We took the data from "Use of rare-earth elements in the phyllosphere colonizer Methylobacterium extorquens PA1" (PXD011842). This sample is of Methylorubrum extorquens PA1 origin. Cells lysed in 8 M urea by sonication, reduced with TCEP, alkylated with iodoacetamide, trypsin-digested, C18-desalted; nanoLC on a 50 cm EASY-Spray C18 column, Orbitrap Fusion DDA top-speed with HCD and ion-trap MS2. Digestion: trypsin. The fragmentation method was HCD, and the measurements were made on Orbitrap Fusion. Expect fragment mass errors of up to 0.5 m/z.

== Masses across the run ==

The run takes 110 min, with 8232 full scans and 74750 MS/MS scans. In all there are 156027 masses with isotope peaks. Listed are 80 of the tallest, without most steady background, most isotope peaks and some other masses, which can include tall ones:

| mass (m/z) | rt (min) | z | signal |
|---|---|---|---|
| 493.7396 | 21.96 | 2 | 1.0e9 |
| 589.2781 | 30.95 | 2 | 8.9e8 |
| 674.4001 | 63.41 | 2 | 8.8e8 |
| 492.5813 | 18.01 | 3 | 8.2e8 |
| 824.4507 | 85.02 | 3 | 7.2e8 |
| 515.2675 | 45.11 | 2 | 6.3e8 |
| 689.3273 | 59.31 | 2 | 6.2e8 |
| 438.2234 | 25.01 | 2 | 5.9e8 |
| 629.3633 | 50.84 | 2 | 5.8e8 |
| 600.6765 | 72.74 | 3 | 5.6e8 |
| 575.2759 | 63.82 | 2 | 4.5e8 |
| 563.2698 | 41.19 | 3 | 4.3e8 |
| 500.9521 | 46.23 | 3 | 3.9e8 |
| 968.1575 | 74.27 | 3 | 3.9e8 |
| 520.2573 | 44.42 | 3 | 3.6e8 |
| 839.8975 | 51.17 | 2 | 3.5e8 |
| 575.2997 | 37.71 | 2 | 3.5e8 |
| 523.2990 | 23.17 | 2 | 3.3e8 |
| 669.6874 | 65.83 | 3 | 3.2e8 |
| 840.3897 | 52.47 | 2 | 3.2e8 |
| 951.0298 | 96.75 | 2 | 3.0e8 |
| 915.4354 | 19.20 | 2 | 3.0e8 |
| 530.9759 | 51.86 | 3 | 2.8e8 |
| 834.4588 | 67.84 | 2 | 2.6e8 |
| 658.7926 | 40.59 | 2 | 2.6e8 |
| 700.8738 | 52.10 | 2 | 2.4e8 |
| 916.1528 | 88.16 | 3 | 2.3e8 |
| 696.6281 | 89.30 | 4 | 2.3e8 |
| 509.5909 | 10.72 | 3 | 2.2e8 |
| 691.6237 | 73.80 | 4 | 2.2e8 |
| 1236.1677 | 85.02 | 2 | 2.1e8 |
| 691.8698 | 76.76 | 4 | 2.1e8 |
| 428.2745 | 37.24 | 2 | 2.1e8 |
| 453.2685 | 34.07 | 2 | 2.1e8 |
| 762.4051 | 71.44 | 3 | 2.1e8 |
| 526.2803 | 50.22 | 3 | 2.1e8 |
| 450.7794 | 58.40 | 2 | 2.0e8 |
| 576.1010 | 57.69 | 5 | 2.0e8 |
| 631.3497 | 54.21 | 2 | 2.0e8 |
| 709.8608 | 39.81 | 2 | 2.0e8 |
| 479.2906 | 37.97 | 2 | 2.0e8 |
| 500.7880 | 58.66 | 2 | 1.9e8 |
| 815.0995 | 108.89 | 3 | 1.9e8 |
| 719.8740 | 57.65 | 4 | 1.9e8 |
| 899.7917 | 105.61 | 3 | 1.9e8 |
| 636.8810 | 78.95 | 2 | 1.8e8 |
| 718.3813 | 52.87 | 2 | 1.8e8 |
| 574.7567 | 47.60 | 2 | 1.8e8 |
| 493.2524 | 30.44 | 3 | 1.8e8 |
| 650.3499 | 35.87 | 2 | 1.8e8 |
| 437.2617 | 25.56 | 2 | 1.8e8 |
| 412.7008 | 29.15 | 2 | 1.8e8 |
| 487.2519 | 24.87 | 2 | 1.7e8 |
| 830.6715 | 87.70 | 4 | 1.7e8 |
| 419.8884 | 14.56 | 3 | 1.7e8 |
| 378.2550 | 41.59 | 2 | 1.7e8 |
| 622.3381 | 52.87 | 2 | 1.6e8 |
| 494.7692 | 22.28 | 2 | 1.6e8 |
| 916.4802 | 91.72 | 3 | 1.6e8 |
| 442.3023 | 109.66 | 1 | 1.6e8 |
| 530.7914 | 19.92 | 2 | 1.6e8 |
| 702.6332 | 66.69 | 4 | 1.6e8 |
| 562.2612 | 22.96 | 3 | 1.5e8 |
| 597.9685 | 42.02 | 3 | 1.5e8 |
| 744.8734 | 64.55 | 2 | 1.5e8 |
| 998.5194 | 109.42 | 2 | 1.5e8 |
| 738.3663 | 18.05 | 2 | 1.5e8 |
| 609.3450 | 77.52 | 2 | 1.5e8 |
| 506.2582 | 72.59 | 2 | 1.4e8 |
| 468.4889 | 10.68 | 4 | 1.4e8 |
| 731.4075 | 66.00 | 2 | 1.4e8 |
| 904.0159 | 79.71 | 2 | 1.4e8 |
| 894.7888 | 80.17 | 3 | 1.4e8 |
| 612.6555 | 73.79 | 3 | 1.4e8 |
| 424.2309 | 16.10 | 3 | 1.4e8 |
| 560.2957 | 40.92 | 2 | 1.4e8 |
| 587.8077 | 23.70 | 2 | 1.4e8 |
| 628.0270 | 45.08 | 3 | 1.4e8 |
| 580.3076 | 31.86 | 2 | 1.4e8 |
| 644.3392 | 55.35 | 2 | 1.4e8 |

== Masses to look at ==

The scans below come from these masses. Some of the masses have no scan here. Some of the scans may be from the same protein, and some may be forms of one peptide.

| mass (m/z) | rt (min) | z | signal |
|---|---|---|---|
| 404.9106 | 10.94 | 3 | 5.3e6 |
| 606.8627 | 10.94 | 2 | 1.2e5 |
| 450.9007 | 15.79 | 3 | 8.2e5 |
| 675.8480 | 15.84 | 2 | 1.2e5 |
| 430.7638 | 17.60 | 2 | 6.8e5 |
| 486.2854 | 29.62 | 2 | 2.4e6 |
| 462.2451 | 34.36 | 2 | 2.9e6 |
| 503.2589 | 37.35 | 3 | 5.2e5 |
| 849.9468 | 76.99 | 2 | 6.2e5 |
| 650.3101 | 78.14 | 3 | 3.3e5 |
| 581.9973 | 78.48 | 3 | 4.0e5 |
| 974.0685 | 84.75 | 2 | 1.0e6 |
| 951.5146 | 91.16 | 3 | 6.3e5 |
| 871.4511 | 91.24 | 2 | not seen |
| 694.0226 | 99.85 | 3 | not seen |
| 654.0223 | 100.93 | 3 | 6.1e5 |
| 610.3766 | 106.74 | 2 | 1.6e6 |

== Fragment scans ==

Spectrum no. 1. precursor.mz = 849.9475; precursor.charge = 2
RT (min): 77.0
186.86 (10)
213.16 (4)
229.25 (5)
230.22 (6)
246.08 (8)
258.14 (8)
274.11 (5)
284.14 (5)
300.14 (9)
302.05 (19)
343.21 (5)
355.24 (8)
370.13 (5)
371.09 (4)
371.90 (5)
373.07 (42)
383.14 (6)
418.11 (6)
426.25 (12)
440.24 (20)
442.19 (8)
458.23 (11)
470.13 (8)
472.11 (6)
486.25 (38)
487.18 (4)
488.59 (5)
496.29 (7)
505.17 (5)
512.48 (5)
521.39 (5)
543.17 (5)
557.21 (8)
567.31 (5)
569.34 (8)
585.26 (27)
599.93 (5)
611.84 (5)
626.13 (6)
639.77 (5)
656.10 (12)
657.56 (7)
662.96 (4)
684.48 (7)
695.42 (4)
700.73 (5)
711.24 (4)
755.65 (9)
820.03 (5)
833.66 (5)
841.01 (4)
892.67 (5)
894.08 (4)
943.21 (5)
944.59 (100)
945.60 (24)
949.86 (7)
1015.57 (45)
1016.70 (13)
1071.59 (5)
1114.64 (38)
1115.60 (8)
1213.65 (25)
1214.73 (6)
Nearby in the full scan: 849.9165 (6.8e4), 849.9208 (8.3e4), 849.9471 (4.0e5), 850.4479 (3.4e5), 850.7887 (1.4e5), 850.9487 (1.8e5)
Putative IDs:
- DADAIVVAPATANLMAR	99%
Protein: Coenzyme A biosynthesis bifunctional protein CoaBC (coaBC, B7L2M7, Methylorubrum extorquens)
Peak assignments: 186.86 [b2] | 229.25 [y2-NH3] | 246.08 [y2] | 274.11 [a3] | 284.14 [b3-H2O] | 302.05 [b3] | 355.24 [b4-H2O] | 373.07 [b4] | 458.23 [a5] | 486.25 [b5] | 487.18 [b5 M+1] | 557.21 [a6] | 567.31 [b6-H2O] | 585.26 [b6] | 684.48 [b7] | 755.65 [b8] | 841.01 [p-H2O(2+)] | 944.59 [y9] | 945.60 [y9 M+1] | 1015.57 [y10] | 1016.70 [y10 M+1] | 1114.64 [y11] | 1115.60 [y11 M+1] | 1213.65 [y12] | 1214.73 [y12 M+1]

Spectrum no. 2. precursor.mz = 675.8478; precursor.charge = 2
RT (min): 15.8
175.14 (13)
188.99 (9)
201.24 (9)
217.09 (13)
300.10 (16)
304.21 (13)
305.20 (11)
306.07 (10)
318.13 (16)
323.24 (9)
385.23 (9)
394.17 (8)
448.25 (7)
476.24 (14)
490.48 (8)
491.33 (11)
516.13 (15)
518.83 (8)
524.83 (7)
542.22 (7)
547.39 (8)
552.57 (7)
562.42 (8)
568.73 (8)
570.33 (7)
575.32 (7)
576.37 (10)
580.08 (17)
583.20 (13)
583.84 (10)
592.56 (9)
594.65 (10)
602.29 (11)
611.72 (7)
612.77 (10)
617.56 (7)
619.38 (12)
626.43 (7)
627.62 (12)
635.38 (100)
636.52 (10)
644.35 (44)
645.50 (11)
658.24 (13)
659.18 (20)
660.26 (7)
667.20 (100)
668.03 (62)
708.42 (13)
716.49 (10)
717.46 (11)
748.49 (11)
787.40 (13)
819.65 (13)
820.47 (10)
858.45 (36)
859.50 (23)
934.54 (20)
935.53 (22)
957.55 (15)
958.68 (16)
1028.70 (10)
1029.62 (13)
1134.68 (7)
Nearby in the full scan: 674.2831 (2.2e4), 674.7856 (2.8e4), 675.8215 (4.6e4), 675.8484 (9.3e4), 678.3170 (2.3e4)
Putative IDs:
- QGHAVAAAAAEAGAR	99%
Protein: Coenzyme A biosynthesis bifunctional protein CoaBC (coaBC, B7L2M7, Methylorubrum extorquens)
Peak assignments: 175.14 [y1] | 323.24 [b3 or y7(2+)] | 394.17 [b4] | 476.24 [b5-NH3] | 524.83 [b12(2+)] | 611.72 [y14(2+)] | 635.38 [b7] | 636.52 [b7 M+1] | 667.20 [p-H2O(2+)] | 716.49 [y8] | 787.40 [y9] | 858.45 [y10] | 859.50 [y10 M+1] | 957.55 [y11] | 1028.70 [y12]

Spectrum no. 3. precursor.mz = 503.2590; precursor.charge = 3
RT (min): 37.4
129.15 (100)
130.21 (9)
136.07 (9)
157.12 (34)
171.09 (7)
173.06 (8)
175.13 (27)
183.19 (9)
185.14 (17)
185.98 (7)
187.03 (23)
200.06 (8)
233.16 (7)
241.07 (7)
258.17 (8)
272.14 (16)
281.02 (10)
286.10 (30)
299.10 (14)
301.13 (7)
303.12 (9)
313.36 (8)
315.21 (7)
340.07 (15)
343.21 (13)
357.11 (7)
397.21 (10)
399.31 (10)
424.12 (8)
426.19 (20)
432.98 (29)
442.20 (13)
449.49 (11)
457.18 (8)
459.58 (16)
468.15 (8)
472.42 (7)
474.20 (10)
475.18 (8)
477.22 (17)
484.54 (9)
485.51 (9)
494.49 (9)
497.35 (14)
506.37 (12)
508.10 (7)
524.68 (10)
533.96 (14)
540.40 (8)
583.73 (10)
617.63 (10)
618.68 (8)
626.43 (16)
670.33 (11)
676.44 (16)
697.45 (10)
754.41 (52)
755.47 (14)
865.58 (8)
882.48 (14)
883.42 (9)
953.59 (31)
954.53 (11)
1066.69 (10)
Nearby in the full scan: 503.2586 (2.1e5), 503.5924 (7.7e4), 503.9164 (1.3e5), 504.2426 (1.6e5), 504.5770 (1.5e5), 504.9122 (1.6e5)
Putative IDs:
- GVDAVIAQGAEAGGHR	99%
Protein: Nitronate monooxygenase (KEC54_27055, A0AAX3WEA6, Methylorubrum extorquens)
Peak assignments: 129.15 [a2] | 157.12 [b2] | 175.13 [y1] | 185.14 [y3(2+)] | 272.14 [b3] | 315.21 [a4] | 343.21 [b4] | 397.21 [b9-H2O(2+)] | 426.19 [y4] | 432.98 [b10-H2O(2+) or y9-H2O(2+)] | 442.20 [b5 or y9(2+)] | 477.22 [y10(2+)] | 484.54 [y15(3+)] | 506.37 [b11(2+)] | 533.96 [y11(2+)] | 626.43 [b7 or y6] | 676.44 [y14(2+)] | 697.45 [y7] | 754.41 [y8 or b8] | 882.48 [y9 or b10] | 953.59 [y10] | 954.53 [y10 M+1] | 1066.69 [y11]

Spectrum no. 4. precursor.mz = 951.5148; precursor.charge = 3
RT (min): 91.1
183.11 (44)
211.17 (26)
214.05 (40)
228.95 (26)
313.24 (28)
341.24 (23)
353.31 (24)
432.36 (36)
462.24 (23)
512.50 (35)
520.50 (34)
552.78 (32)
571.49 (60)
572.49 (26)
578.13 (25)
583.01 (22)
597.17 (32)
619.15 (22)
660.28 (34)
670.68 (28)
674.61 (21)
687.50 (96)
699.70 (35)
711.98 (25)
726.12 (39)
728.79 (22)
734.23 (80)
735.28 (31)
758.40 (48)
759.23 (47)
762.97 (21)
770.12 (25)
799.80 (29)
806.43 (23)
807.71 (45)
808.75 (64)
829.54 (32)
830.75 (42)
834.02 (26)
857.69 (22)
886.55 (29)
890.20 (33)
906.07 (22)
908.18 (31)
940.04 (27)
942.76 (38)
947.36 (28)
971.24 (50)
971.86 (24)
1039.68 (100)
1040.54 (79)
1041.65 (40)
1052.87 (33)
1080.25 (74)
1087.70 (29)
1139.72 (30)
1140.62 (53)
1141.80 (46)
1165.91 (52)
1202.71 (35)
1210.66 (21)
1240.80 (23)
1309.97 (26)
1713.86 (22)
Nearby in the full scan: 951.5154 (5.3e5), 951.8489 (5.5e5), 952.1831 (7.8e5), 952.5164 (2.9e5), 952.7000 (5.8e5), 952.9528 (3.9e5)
Putative IDs:
- GAQVRPLLTDSAQEFVTPLAAAALAGER	90%
Protein: Coenzyme A biosynthesis bifunctional protein CoaBC (coaBC, B7L2M7, Methylorubrum extorquens)
Peak assignments: 432.36 [y4] | 512.50 [b5] | 520.50 [y11(2+)] | 687.50 [y7] | 734.23 [b14(2+)] | 758.40 [y8 or y15(2+)] | 807.71 [b15(2+)] | 829.54 [y9] | 942.76 [y10] | 947.36 [b18-H2O(2+)] | 1039.68 [y11] | 1040.54 [y11 M+1] | 1140.62 [y12] | 1141.80 [y12 M+1]

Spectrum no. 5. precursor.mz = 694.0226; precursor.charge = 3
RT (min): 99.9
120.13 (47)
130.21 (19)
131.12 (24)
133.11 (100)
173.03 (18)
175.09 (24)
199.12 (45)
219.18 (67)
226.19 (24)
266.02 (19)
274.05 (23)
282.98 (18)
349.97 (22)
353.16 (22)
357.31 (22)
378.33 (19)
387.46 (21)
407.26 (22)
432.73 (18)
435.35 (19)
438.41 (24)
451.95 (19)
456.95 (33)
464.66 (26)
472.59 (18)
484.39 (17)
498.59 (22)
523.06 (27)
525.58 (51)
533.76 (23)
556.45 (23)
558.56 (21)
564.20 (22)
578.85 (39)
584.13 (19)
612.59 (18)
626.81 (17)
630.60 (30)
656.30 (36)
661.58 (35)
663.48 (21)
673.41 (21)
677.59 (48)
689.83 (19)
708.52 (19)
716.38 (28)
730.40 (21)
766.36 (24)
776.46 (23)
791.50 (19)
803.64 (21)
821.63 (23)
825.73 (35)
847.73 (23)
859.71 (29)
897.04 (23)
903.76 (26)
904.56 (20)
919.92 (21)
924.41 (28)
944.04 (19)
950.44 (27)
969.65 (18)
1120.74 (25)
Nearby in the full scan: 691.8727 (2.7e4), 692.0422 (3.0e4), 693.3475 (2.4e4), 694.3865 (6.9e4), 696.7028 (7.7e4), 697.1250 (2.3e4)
Putative IDs: unassigned

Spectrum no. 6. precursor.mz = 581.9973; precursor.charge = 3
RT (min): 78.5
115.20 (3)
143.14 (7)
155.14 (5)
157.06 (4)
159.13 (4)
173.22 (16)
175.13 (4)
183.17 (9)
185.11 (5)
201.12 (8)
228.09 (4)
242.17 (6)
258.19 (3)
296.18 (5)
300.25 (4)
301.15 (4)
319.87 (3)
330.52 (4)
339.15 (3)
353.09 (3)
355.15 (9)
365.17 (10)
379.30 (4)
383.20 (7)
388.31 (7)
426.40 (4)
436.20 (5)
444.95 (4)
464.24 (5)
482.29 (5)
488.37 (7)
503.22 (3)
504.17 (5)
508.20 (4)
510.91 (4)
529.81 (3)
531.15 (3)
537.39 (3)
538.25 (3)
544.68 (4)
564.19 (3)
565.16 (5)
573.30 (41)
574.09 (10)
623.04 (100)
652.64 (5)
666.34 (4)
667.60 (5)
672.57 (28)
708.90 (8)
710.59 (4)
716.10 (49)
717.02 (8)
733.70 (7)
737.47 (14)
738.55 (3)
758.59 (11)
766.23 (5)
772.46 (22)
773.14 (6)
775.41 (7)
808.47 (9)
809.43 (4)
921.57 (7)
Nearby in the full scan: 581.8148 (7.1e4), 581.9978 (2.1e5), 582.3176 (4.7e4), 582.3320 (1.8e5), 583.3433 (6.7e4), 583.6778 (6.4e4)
Putative IDs:
- EALSVVGLSLPEAFRR	99%
Protein: HAD-IA family hydrolase (KEC54_01140, A0AAX3WQ22, Methylorubrum extorquens)
Peak assignments: 173.22 [a2] | 175.13 [y1] | 183.17 [b2-H2O] | 201.12 [b2] | 296.18 [b3-H2O] | 383.20 [b4-H2O] | 482.29 [b5-H2O] | 488.37 [y8(2+)] | 573.30 [y10(2+)] | 623.04 [y11(2+)] | 672.57 [y12(2+)] | 716.10 [y13(2+)] | 758.59 [y6-NH3] | 772.46 [y14(2+)] | 775.41 [y6] | 808.47 [y15(2+)]

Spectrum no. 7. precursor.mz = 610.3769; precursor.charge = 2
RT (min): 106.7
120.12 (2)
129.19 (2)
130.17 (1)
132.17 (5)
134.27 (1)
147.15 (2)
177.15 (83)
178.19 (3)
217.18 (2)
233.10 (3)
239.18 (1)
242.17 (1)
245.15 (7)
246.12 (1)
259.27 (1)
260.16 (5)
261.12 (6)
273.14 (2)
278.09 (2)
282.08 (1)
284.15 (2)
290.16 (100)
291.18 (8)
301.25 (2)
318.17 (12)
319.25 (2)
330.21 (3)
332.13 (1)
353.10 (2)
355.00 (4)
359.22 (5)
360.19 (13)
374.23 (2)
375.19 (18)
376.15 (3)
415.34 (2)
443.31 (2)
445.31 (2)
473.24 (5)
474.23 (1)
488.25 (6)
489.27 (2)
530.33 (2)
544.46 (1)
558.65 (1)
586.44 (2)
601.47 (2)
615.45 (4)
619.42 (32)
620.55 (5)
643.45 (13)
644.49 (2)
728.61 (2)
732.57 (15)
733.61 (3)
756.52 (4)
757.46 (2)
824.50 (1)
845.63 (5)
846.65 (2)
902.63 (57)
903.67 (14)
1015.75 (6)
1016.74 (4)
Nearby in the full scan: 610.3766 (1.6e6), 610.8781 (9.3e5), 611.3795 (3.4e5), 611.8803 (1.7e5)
Putative IDs:
- [Carbamidomethyl]-FLGLLPYVIK	85%
- none of these	15%
Protein: Small ribosomal subunit protein bS18 (rpsR, A9W8G3, Methylorubrum extorquens)
Peak assignments: 120.12 [imm. F] | 147.15 [y1] | 177.15 [a1] | 260.16 [y2] | 290.16 [a2] | 318.17 [b2] | 359.22 [y3] | 375.19 [b3] | 376.15 [b3 M+1] | 488.25 [b4] | 489.27 [b4 M+1] | 619.42 [y5] | 620.55 [y5 M+1] | 732.57 [y6] | 733.61 [y6 M+1] | 845.63 [y7] | 846.65 [y7 M+1] | 902.63 [y8] | 903.67 [y8 M+1] | 1015.75 [y9] | 1016.74 [y9 M+1]

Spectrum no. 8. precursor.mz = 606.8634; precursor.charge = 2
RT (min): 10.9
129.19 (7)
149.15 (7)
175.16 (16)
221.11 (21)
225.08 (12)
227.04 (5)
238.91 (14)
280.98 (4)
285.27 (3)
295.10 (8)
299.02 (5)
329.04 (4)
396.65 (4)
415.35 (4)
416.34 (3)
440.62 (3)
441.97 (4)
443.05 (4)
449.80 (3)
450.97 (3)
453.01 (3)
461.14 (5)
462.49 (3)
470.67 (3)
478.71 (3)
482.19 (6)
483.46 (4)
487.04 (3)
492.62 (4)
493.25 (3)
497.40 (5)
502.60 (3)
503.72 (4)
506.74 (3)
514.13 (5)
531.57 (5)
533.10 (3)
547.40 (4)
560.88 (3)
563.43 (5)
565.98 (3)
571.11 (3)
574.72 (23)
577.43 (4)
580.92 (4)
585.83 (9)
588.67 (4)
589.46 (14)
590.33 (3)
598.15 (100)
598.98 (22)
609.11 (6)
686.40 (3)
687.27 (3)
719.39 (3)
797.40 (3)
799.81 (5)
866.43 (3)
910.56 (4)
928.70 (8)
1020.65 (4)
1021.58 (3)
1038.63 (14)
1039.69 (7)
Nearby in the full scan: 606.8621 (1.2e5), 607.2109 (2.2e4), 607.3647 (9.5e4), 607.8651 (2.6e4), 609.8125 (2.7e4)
Putative IDs:
- QRELAQAIKR	99%
Protein: Small ribosomal subunit protein bS18 (rpsR, A9W8G3, Methylorubrum extorquens)
Peak assignments: 175.16 [y1] | 598.15 [p-H2O(2+)] | 686.40 [y6] | 797.40 [b7] | 928.70 [y8] | 1020.65 [b9-H2O] | 1038.63 [b9] | 1039.69 [b9 M+1]

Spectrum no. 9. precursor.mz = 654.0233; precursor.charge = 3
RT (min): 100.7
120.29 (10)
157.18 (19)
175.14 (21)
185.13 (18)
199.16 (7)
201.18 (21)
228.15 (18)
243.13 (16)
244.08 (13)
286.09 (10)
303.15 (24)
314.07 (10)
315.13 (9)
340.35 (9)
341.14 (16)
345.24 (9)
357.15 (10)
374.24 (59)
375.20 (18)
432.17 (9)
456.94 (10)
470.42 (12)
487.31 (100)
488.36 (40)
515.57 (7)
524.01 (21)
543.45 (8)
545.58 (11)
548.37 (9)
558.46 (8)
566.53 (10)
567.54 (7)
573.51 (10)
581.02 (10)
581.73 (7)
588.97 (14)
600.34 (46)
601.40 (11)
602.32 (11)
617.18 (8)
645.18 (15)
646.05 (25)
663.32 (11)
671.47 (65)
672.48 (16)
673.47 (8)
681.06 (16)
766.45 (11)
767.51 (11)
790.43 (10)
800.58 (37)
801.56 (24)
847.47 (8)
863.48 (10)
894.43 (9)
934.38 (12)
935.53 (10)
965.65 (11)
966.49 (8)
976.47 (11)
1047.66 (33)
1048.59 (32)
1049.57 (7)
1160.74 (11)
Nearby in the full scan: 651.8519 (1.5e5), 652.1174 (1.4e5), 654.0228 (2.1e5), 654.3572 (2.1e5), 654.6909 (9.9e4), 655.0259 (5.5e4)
Putative IDs:
- LAEPHEIADALEALLAQR	99%
Protein: Coenzyme A biosynthesis bifunctional protein CoaBC (coaBC, B7L2M7, Methylorubrum extorquens)
Peak assignments: 157.18 [a2] | 175.14 [y1] | 185.13 [b2] | 303.15 [y2] | 314.07 [b3] | 374.24 [y3] | 375.20 [y3 M+1] | 487.31 [y4] | 488.36 [y4 M+1] | 548.37 [b5] | 581.02 [b11(2+)] | 600.34 [y5] | 601.40 [y5 M+1] | 671.47 [y6] | 672.48 [y6 M+1] | 681.06 [b13(2+)] | 766.45 [y14-H2O(2+)] | 790.43 [b7] | 800.58 [y7] | 801.56 [y7 M+1] | 976.47 [b9] | 1047.66 [b10] | 1160.74 [b11]

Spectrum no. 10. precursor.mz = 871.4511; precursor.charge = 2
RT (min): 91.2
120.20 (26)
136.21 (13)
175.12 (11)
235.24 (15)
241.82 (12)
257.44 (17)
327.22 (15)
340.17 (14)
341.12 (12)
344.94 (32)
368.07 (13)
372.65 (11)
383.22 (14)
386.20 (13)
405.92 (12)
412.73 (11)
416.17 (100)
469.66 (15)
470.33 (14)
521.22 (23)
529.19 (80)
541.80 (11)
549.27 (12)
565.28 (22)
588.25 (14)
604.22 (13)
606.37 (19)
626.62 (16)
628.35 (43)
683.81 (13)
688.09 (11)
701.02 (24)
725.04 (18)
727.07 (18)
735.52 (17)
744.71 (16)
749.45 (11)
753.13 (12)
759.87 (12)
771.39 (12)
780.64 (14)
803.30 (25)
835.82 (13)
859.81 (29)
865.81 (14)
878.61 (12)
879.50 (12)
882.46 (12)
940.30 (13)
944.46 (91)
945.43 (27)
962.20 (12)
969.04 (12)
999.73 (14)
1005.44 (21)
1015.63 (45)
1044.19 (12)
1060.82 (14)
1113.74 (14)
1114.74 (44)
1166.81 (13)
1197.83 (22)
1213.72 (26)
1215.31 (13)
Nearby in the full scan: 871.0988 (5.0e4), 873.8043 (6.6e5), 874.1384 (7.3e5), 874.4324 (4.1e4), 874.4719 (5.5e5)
Against scan 1, this peptide measures about 43.01 Da heavier. Recurring here: that scan's y9, y10, y11 and y12. Moved by the same mass: that scan's b3 to 344.94, b4 to 416.17, b5 to 529.19, b6 to 628.35.
Putative IDs:
- [Carbamyl]-DADAIVVAPATANLMAR	85%
- none of these	15%
Protein: Coenzyme A biosynthesis bifunctional protein CoaBC (coaBC, B7L2M7, Methylorubrum extorquens)
Peak assignments: 175.12 [y1] | 327.22 [b3-H2O] | 344.94 [b3] | 416.17 [b4] | 529.19 [b5] | 604.22 [y5] | 628.35 [b6] | 944.46 [y9] | 945.43 [y9 M+1] | 1015.63 [y10] | 1114.74 [y11] | 1213.72 [y12]

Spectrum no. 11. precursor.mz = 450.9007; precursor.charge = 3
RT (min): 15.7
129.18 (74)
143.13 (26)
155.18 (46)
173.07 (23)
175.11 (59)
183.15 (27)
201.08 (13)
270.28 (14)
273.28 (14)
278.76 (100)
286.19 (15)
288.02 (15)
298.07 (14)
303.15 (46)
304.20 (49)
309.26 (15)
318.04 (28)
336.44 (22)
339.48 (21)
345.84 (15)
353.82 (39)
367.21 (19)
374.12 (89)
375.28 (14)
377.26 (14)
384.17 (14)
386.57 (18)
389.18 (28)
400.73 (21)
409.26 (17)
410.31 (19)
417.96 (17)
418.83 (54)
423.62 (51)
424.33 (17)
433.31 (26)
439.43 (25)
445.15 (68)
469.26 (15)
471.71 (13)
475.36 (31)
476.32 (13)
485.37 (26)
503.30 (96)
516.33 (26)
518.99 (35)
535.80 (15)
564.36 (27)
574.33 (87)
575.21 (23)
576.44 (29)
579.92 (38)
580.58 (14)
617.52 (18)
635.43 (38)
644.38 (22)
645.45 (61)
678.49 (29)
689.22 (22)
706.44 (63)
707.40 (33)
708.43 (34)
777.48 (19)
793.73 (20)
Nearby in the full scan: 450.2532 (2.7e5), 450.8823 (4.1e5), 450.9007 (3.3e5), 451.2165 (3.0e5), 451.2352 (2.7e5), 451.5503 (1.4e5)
Putative IDs:
- QGHAVAAAAAEAGAR	99%
Protein: Coenzyme A biosynthesis bifunctional protein CoaBC (coaBC, B7L2M7, Methylorubrum extorquens)
Peak assignments: 175.11 [y1] | 286.19 [y3-NH3] | 303.15 [y3] | 353.82 [b8(2+)] | 374.12 [y4] | 375.28 [y4 M+1] | 377.26 [b4-NH3] | 445.15 [p-H2O(3+)] | 503.30 [y5] | 564.36 [b6] | 574.33 [y6] | 575.21 [y6 M+1] | 635.43 [b7] | 645.45 [y7] | 706.44 [b8] | 707.40 [b8 M+1] | 777.48 [b9]

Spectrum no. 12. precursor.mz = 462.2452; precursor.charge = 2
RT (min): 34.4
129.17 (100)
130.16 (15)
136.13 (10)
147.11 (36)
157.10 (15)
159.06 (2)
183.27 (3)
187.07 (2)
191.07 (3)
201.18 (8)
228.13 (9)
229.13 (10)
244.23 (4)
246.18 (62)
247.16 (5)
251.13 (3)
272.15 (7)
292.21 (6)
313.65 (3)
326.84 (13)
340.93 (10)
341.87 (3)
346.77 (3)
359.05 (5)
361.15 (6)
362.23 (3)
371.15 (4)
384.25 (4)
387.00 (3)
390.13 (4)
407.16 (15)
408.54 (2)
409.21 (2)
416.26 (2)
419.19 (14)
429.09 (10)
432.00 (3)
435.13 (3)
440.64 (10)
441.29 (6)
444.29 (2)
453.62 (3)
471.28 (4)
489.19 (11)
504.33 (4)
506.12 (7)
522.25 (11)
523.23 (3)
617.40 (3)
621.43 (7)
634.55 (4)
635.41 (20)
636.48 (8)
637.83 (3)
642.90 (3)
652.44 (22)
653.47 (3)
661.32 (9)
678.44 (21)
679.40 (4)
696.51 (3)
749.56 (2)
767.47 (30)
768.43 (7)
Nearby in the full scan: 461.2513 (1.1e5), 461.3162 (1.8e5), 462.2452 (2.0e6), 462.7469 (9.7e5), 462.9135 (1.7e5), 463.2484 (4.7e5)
Putative IDs:
- [Carbamyl]-IDYKDVK	90%
Protein: Small ribosomal subunit protein bS18 (rpsR, A9W8G3, Methylorubrum extorquens)
Peak assignments: 129.17 [a1] | 136.13 [imm. Y] | 147.11 [y1] | 157.10 [b1] | 228.13 [y2-H2O] | 229.13 [y2-NH3] | 244.23 [a2] | 246.18 [y2] | 272.15 [b2] | 326.84 [y5(2+)] | 361.15 [y3] | 407.16 [a3] | 435.13 [b3] | 471.28 [y4-H2O] | 489.19 [y4] | 635.41 [y5-NH3] | 636.48 [y5-NH3 M+1] | 652.44 [y5] | 653.47 [y5 M+1] | 661.32 [b5-NH3] | 678.44 [b5] | 679.40 [b5 M+1] | 767.47 [y6] | 768.43 [y6 M+1]

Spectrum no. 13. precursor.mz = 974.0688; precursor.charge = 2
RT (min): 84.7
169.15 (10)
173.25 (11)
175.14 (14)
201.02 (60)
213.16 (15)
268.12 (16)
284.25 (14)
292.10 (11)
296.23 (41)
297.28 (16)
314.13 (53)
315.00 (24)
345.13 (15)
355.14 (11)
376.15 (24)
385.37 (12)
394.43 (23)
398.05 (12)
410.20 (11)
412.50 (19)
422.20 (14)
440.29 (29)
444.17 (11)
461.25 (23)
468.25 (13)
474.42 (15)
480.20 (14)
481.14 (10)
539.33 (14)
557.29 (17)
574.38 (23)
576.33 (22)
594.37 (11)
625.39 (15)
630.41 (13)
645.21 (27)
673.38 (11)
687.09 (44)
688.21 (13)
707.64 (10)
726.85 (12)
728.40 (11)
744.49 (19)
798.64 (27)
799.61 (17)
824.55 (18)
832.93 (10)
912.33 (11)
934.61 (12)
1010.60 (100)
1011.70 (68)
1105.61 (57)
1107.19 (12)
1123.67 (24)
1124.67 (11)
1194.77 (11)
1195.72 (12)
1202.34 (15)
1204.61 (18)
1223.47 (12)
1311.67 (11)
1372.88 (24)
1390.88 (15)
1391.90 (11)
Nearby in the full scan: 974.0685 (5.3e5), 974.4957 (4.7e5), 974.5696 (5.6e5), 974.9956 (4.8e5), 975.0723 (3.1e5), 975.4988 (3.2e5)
Putative IDs:
- VTLVSGPVAIPDPAGVTVVR	99%
Protein: a variant or close relative of Coenzyme A biosynthesis bifunctional protein CoaBC (coaBC, B7L2M7, Methylorubrum extorquens)
Peak assignments: 173.25 [a2] | 175.14 [y1] | 201.02 [b2] | 296.23 [b3-H2O] | 314.13 [b3] | 385.37 [a4] | 474.42 [y4] | 539.33 [b6-H2O] | 557.29 [b6] | 630.41 [y6] | 687.09 [y14-H2O(2+)] | 798.64 [y8] | 799.61 [y8 M+1] | 824.55 [b9] | 1010.60 [y10] | 1011.70 [y10 M+1] | 1123.67 [y11] | 1124.67 [y11 M+1] | 1194.77 [y12] | 1372.88 [y14-H2O] | 1390.88 [y14] | 1391.90 [y14 M+1]

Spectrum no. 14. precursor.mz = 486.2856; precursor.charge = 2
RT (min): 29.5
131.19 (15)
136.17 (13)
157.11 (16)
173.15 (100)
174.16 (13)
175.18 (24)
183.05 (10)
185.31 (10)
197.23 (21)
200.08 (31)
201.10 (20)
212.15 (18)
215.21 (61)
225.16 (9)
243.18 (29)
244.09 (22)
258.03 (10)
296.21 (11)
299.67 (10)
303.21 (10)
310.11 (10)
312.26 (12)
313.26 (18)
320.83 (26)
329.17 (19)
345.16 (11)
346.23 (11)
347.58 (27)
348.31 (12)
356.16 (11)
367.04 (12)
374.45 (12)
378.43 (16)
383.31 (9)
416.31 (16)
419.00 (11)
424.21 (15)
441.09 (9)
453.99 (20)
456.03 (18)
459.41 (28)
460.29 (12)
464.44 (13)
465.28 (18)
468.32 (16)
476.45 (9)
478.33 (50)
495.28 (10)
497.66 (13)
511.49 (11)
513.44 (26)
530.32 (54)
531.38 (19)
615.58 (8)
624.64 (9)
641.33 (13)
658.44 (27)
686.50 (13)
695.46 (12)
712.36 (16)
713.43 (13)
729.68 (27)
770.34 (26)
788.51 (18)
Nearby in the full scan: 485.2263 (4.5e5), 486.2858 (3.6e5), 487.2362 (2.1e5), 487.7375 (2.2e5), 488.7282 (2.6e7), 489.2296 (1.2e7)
Putative IDs:
- ELAQAIK[Carbamyl]R	90%
Protein: Small ribosomal subunit protein bS18 (rpsR, A9W8G3, Methylorubrum extorquens)
Peak assignments: 157.11 [y1-H2O] | 175.18 [y1] | 215.21 [a2] | 225.16 [b2-H2O] | 243.18 [b2] | 296.21 [b3-H2O] | 346.23 [y2] | 424.21 [b4-H2O] | 459.41 [y3] | 495.28 [b5-H2O] | 513.44 [b5 or y4-NH3] | 530.32 [y4] | 531.38 [y4 M+1] | 658.44 [y5] | 729.68 [y6]

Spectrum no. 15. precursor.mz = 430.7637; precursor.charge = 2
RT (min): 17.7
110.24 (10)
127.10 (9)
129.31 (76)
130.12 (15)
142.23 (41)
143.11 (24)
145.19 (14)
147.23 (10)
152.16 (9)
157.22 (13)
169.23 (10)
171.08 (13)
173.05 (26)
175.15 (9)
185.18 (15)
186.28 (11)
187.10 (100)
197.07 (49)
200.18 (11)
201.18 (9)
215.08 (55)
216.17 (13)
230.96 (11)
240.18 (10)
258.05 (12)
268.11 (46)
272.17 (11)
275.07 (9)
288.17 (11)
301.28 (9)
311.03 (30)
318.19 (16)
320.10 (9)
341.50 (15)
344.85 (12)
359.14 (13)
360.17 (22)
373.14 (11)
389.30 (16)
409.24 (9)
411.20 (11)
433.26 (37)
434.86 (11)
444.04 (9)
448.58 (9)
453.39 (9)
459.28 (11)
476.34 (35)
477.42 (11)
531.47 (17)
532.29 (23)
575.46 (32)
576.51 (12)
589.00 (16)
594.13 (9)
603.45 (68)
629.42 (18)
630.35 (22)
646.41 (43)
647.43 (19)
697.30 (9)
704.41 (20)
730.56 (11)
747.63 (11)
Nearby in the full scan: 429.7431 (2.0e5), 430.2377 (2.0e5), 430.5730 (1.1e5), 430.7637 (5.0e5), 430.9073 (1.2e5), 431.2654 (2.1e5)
Putative IDs:
- ITAVSAK[Carbamyl]K	90%
Protein: Small ribosomal subunit protein bS18 (rpsR, A9W8G3, Methylorubrum extorquens)
Peak assignments: 147.23 [y1] | 187.10 [a2] | 197.07 [b2-H2O] | 215.08 [b2] | 268.11 [b3-H2O] | 288.17 [y5(2+)] | 318.19 [y2] | 389.30 [y3] | 459.28 [y4-NH3] | 476.34 [y4] | 477.42 [y4 M+1] | 575.46 [y5] | 576.51 [y5 M+1] | 629.42 [y6-NH3] | 646.41 [y6] | 647.43 [y6 M+1]

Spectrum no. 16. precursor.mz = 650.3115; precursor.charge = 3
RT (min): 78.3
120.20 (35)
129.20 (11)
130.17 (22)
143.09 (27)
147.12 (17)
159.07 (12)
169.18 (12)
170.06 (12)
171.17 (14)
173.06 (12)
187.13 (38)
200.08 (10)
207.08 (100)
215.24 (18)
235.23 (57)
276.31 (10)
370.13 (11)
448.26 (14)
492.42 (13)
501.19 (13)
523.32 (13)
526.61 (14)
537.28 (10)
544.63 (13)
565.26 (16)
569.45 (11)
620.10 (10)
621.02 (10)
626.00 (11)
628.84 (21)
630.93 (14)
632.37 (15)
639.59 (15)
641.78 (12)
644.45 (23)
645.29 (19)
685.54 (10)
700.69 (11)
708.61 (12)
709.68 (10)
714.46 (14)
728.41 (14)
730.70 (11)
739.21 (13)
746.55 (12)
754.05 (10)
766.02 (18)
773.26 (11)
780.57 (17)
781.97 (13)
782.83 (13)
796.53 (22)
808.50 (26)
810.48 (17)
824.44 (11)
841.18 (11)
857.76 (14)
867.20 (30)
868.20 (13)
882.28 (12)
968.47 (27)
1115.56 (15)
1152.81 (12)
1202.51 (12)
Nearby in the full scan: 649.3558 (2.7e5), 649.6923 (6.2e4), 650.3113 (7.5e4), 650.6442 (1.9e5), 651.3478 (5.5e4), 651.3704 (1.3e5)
Putative IDs: unassigned

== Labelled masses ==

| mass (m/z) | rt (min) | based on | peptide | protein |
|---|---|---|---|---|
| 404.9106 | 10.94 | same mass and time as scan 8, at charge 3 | QRELAQAIKR | rpsR |
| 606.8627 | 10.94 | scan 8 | QRELAQAIKR | rpsR |
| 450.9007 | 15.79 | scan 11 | QGHAVAAAAAEAGAR | coaBC |
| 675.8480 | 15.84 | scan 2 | QGHAVAAAAAEAGAR | coaBC |
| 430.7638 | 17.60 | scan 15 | ITAVSAK[Carbamyl]K | rpsR |
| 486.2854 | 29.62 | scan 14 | ELAQAIK[Carbamyl]R | rpsR |
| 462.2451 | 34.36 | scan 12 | [Carbamyl]-IDYKDVK | rpsR |
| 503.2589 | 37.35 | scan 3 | GVDAVIAQGAEAGGHR | Nitronate monooxygenase (A0AAX3WEA6) |
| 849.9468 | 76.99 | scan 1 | DADAIVVAPATANLMAR | coaBC |
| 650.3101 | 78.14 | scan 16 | unassigned | - |
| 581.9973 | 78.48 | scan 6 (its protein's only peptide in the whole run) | EALSVVGLSLPEAFRR | HAD-IA family hydrolase (A0AAX3WQ22) (rests on one peptide) |
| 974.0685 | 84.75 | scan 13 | VTLVSGPVAIPDPAGVTVVR | a variant or close relative of coaBC |
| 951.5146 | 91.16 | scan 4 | GAQVRPLLTDSAQEFVTPLAAAALAGER | coaBC |
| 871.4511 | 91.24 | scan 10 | [Carbamyl]-DADAIVVAPATANLMAR | coaBC |
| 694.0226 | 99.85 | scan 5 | unassigned | - |
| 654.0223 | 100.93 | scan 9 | LAEPHEIADALEALLAQR | coaBC |
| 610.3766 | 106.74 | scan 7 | [Carbamidomethyl]-FLGLLPYVIK | rpsR |

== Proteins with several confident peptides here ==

- Scans 1, 2, 4, 9, 10, 11 and 13: 5 peptides of Coenzyme A biosynthesis bifunctional protein CoaBC (coaBC, B7L2M7, Methylorubrum extorquens) or of its close relatives.
- Scans 7, 8, 12, 14 and 15: 5 peptides of Small ribosomal subunit protein bS18 (rpsR, A9W8G3, Methylorubrum extorquens). These scans cover residues 32-38, 55-72 and 75-84 of its 84 residues.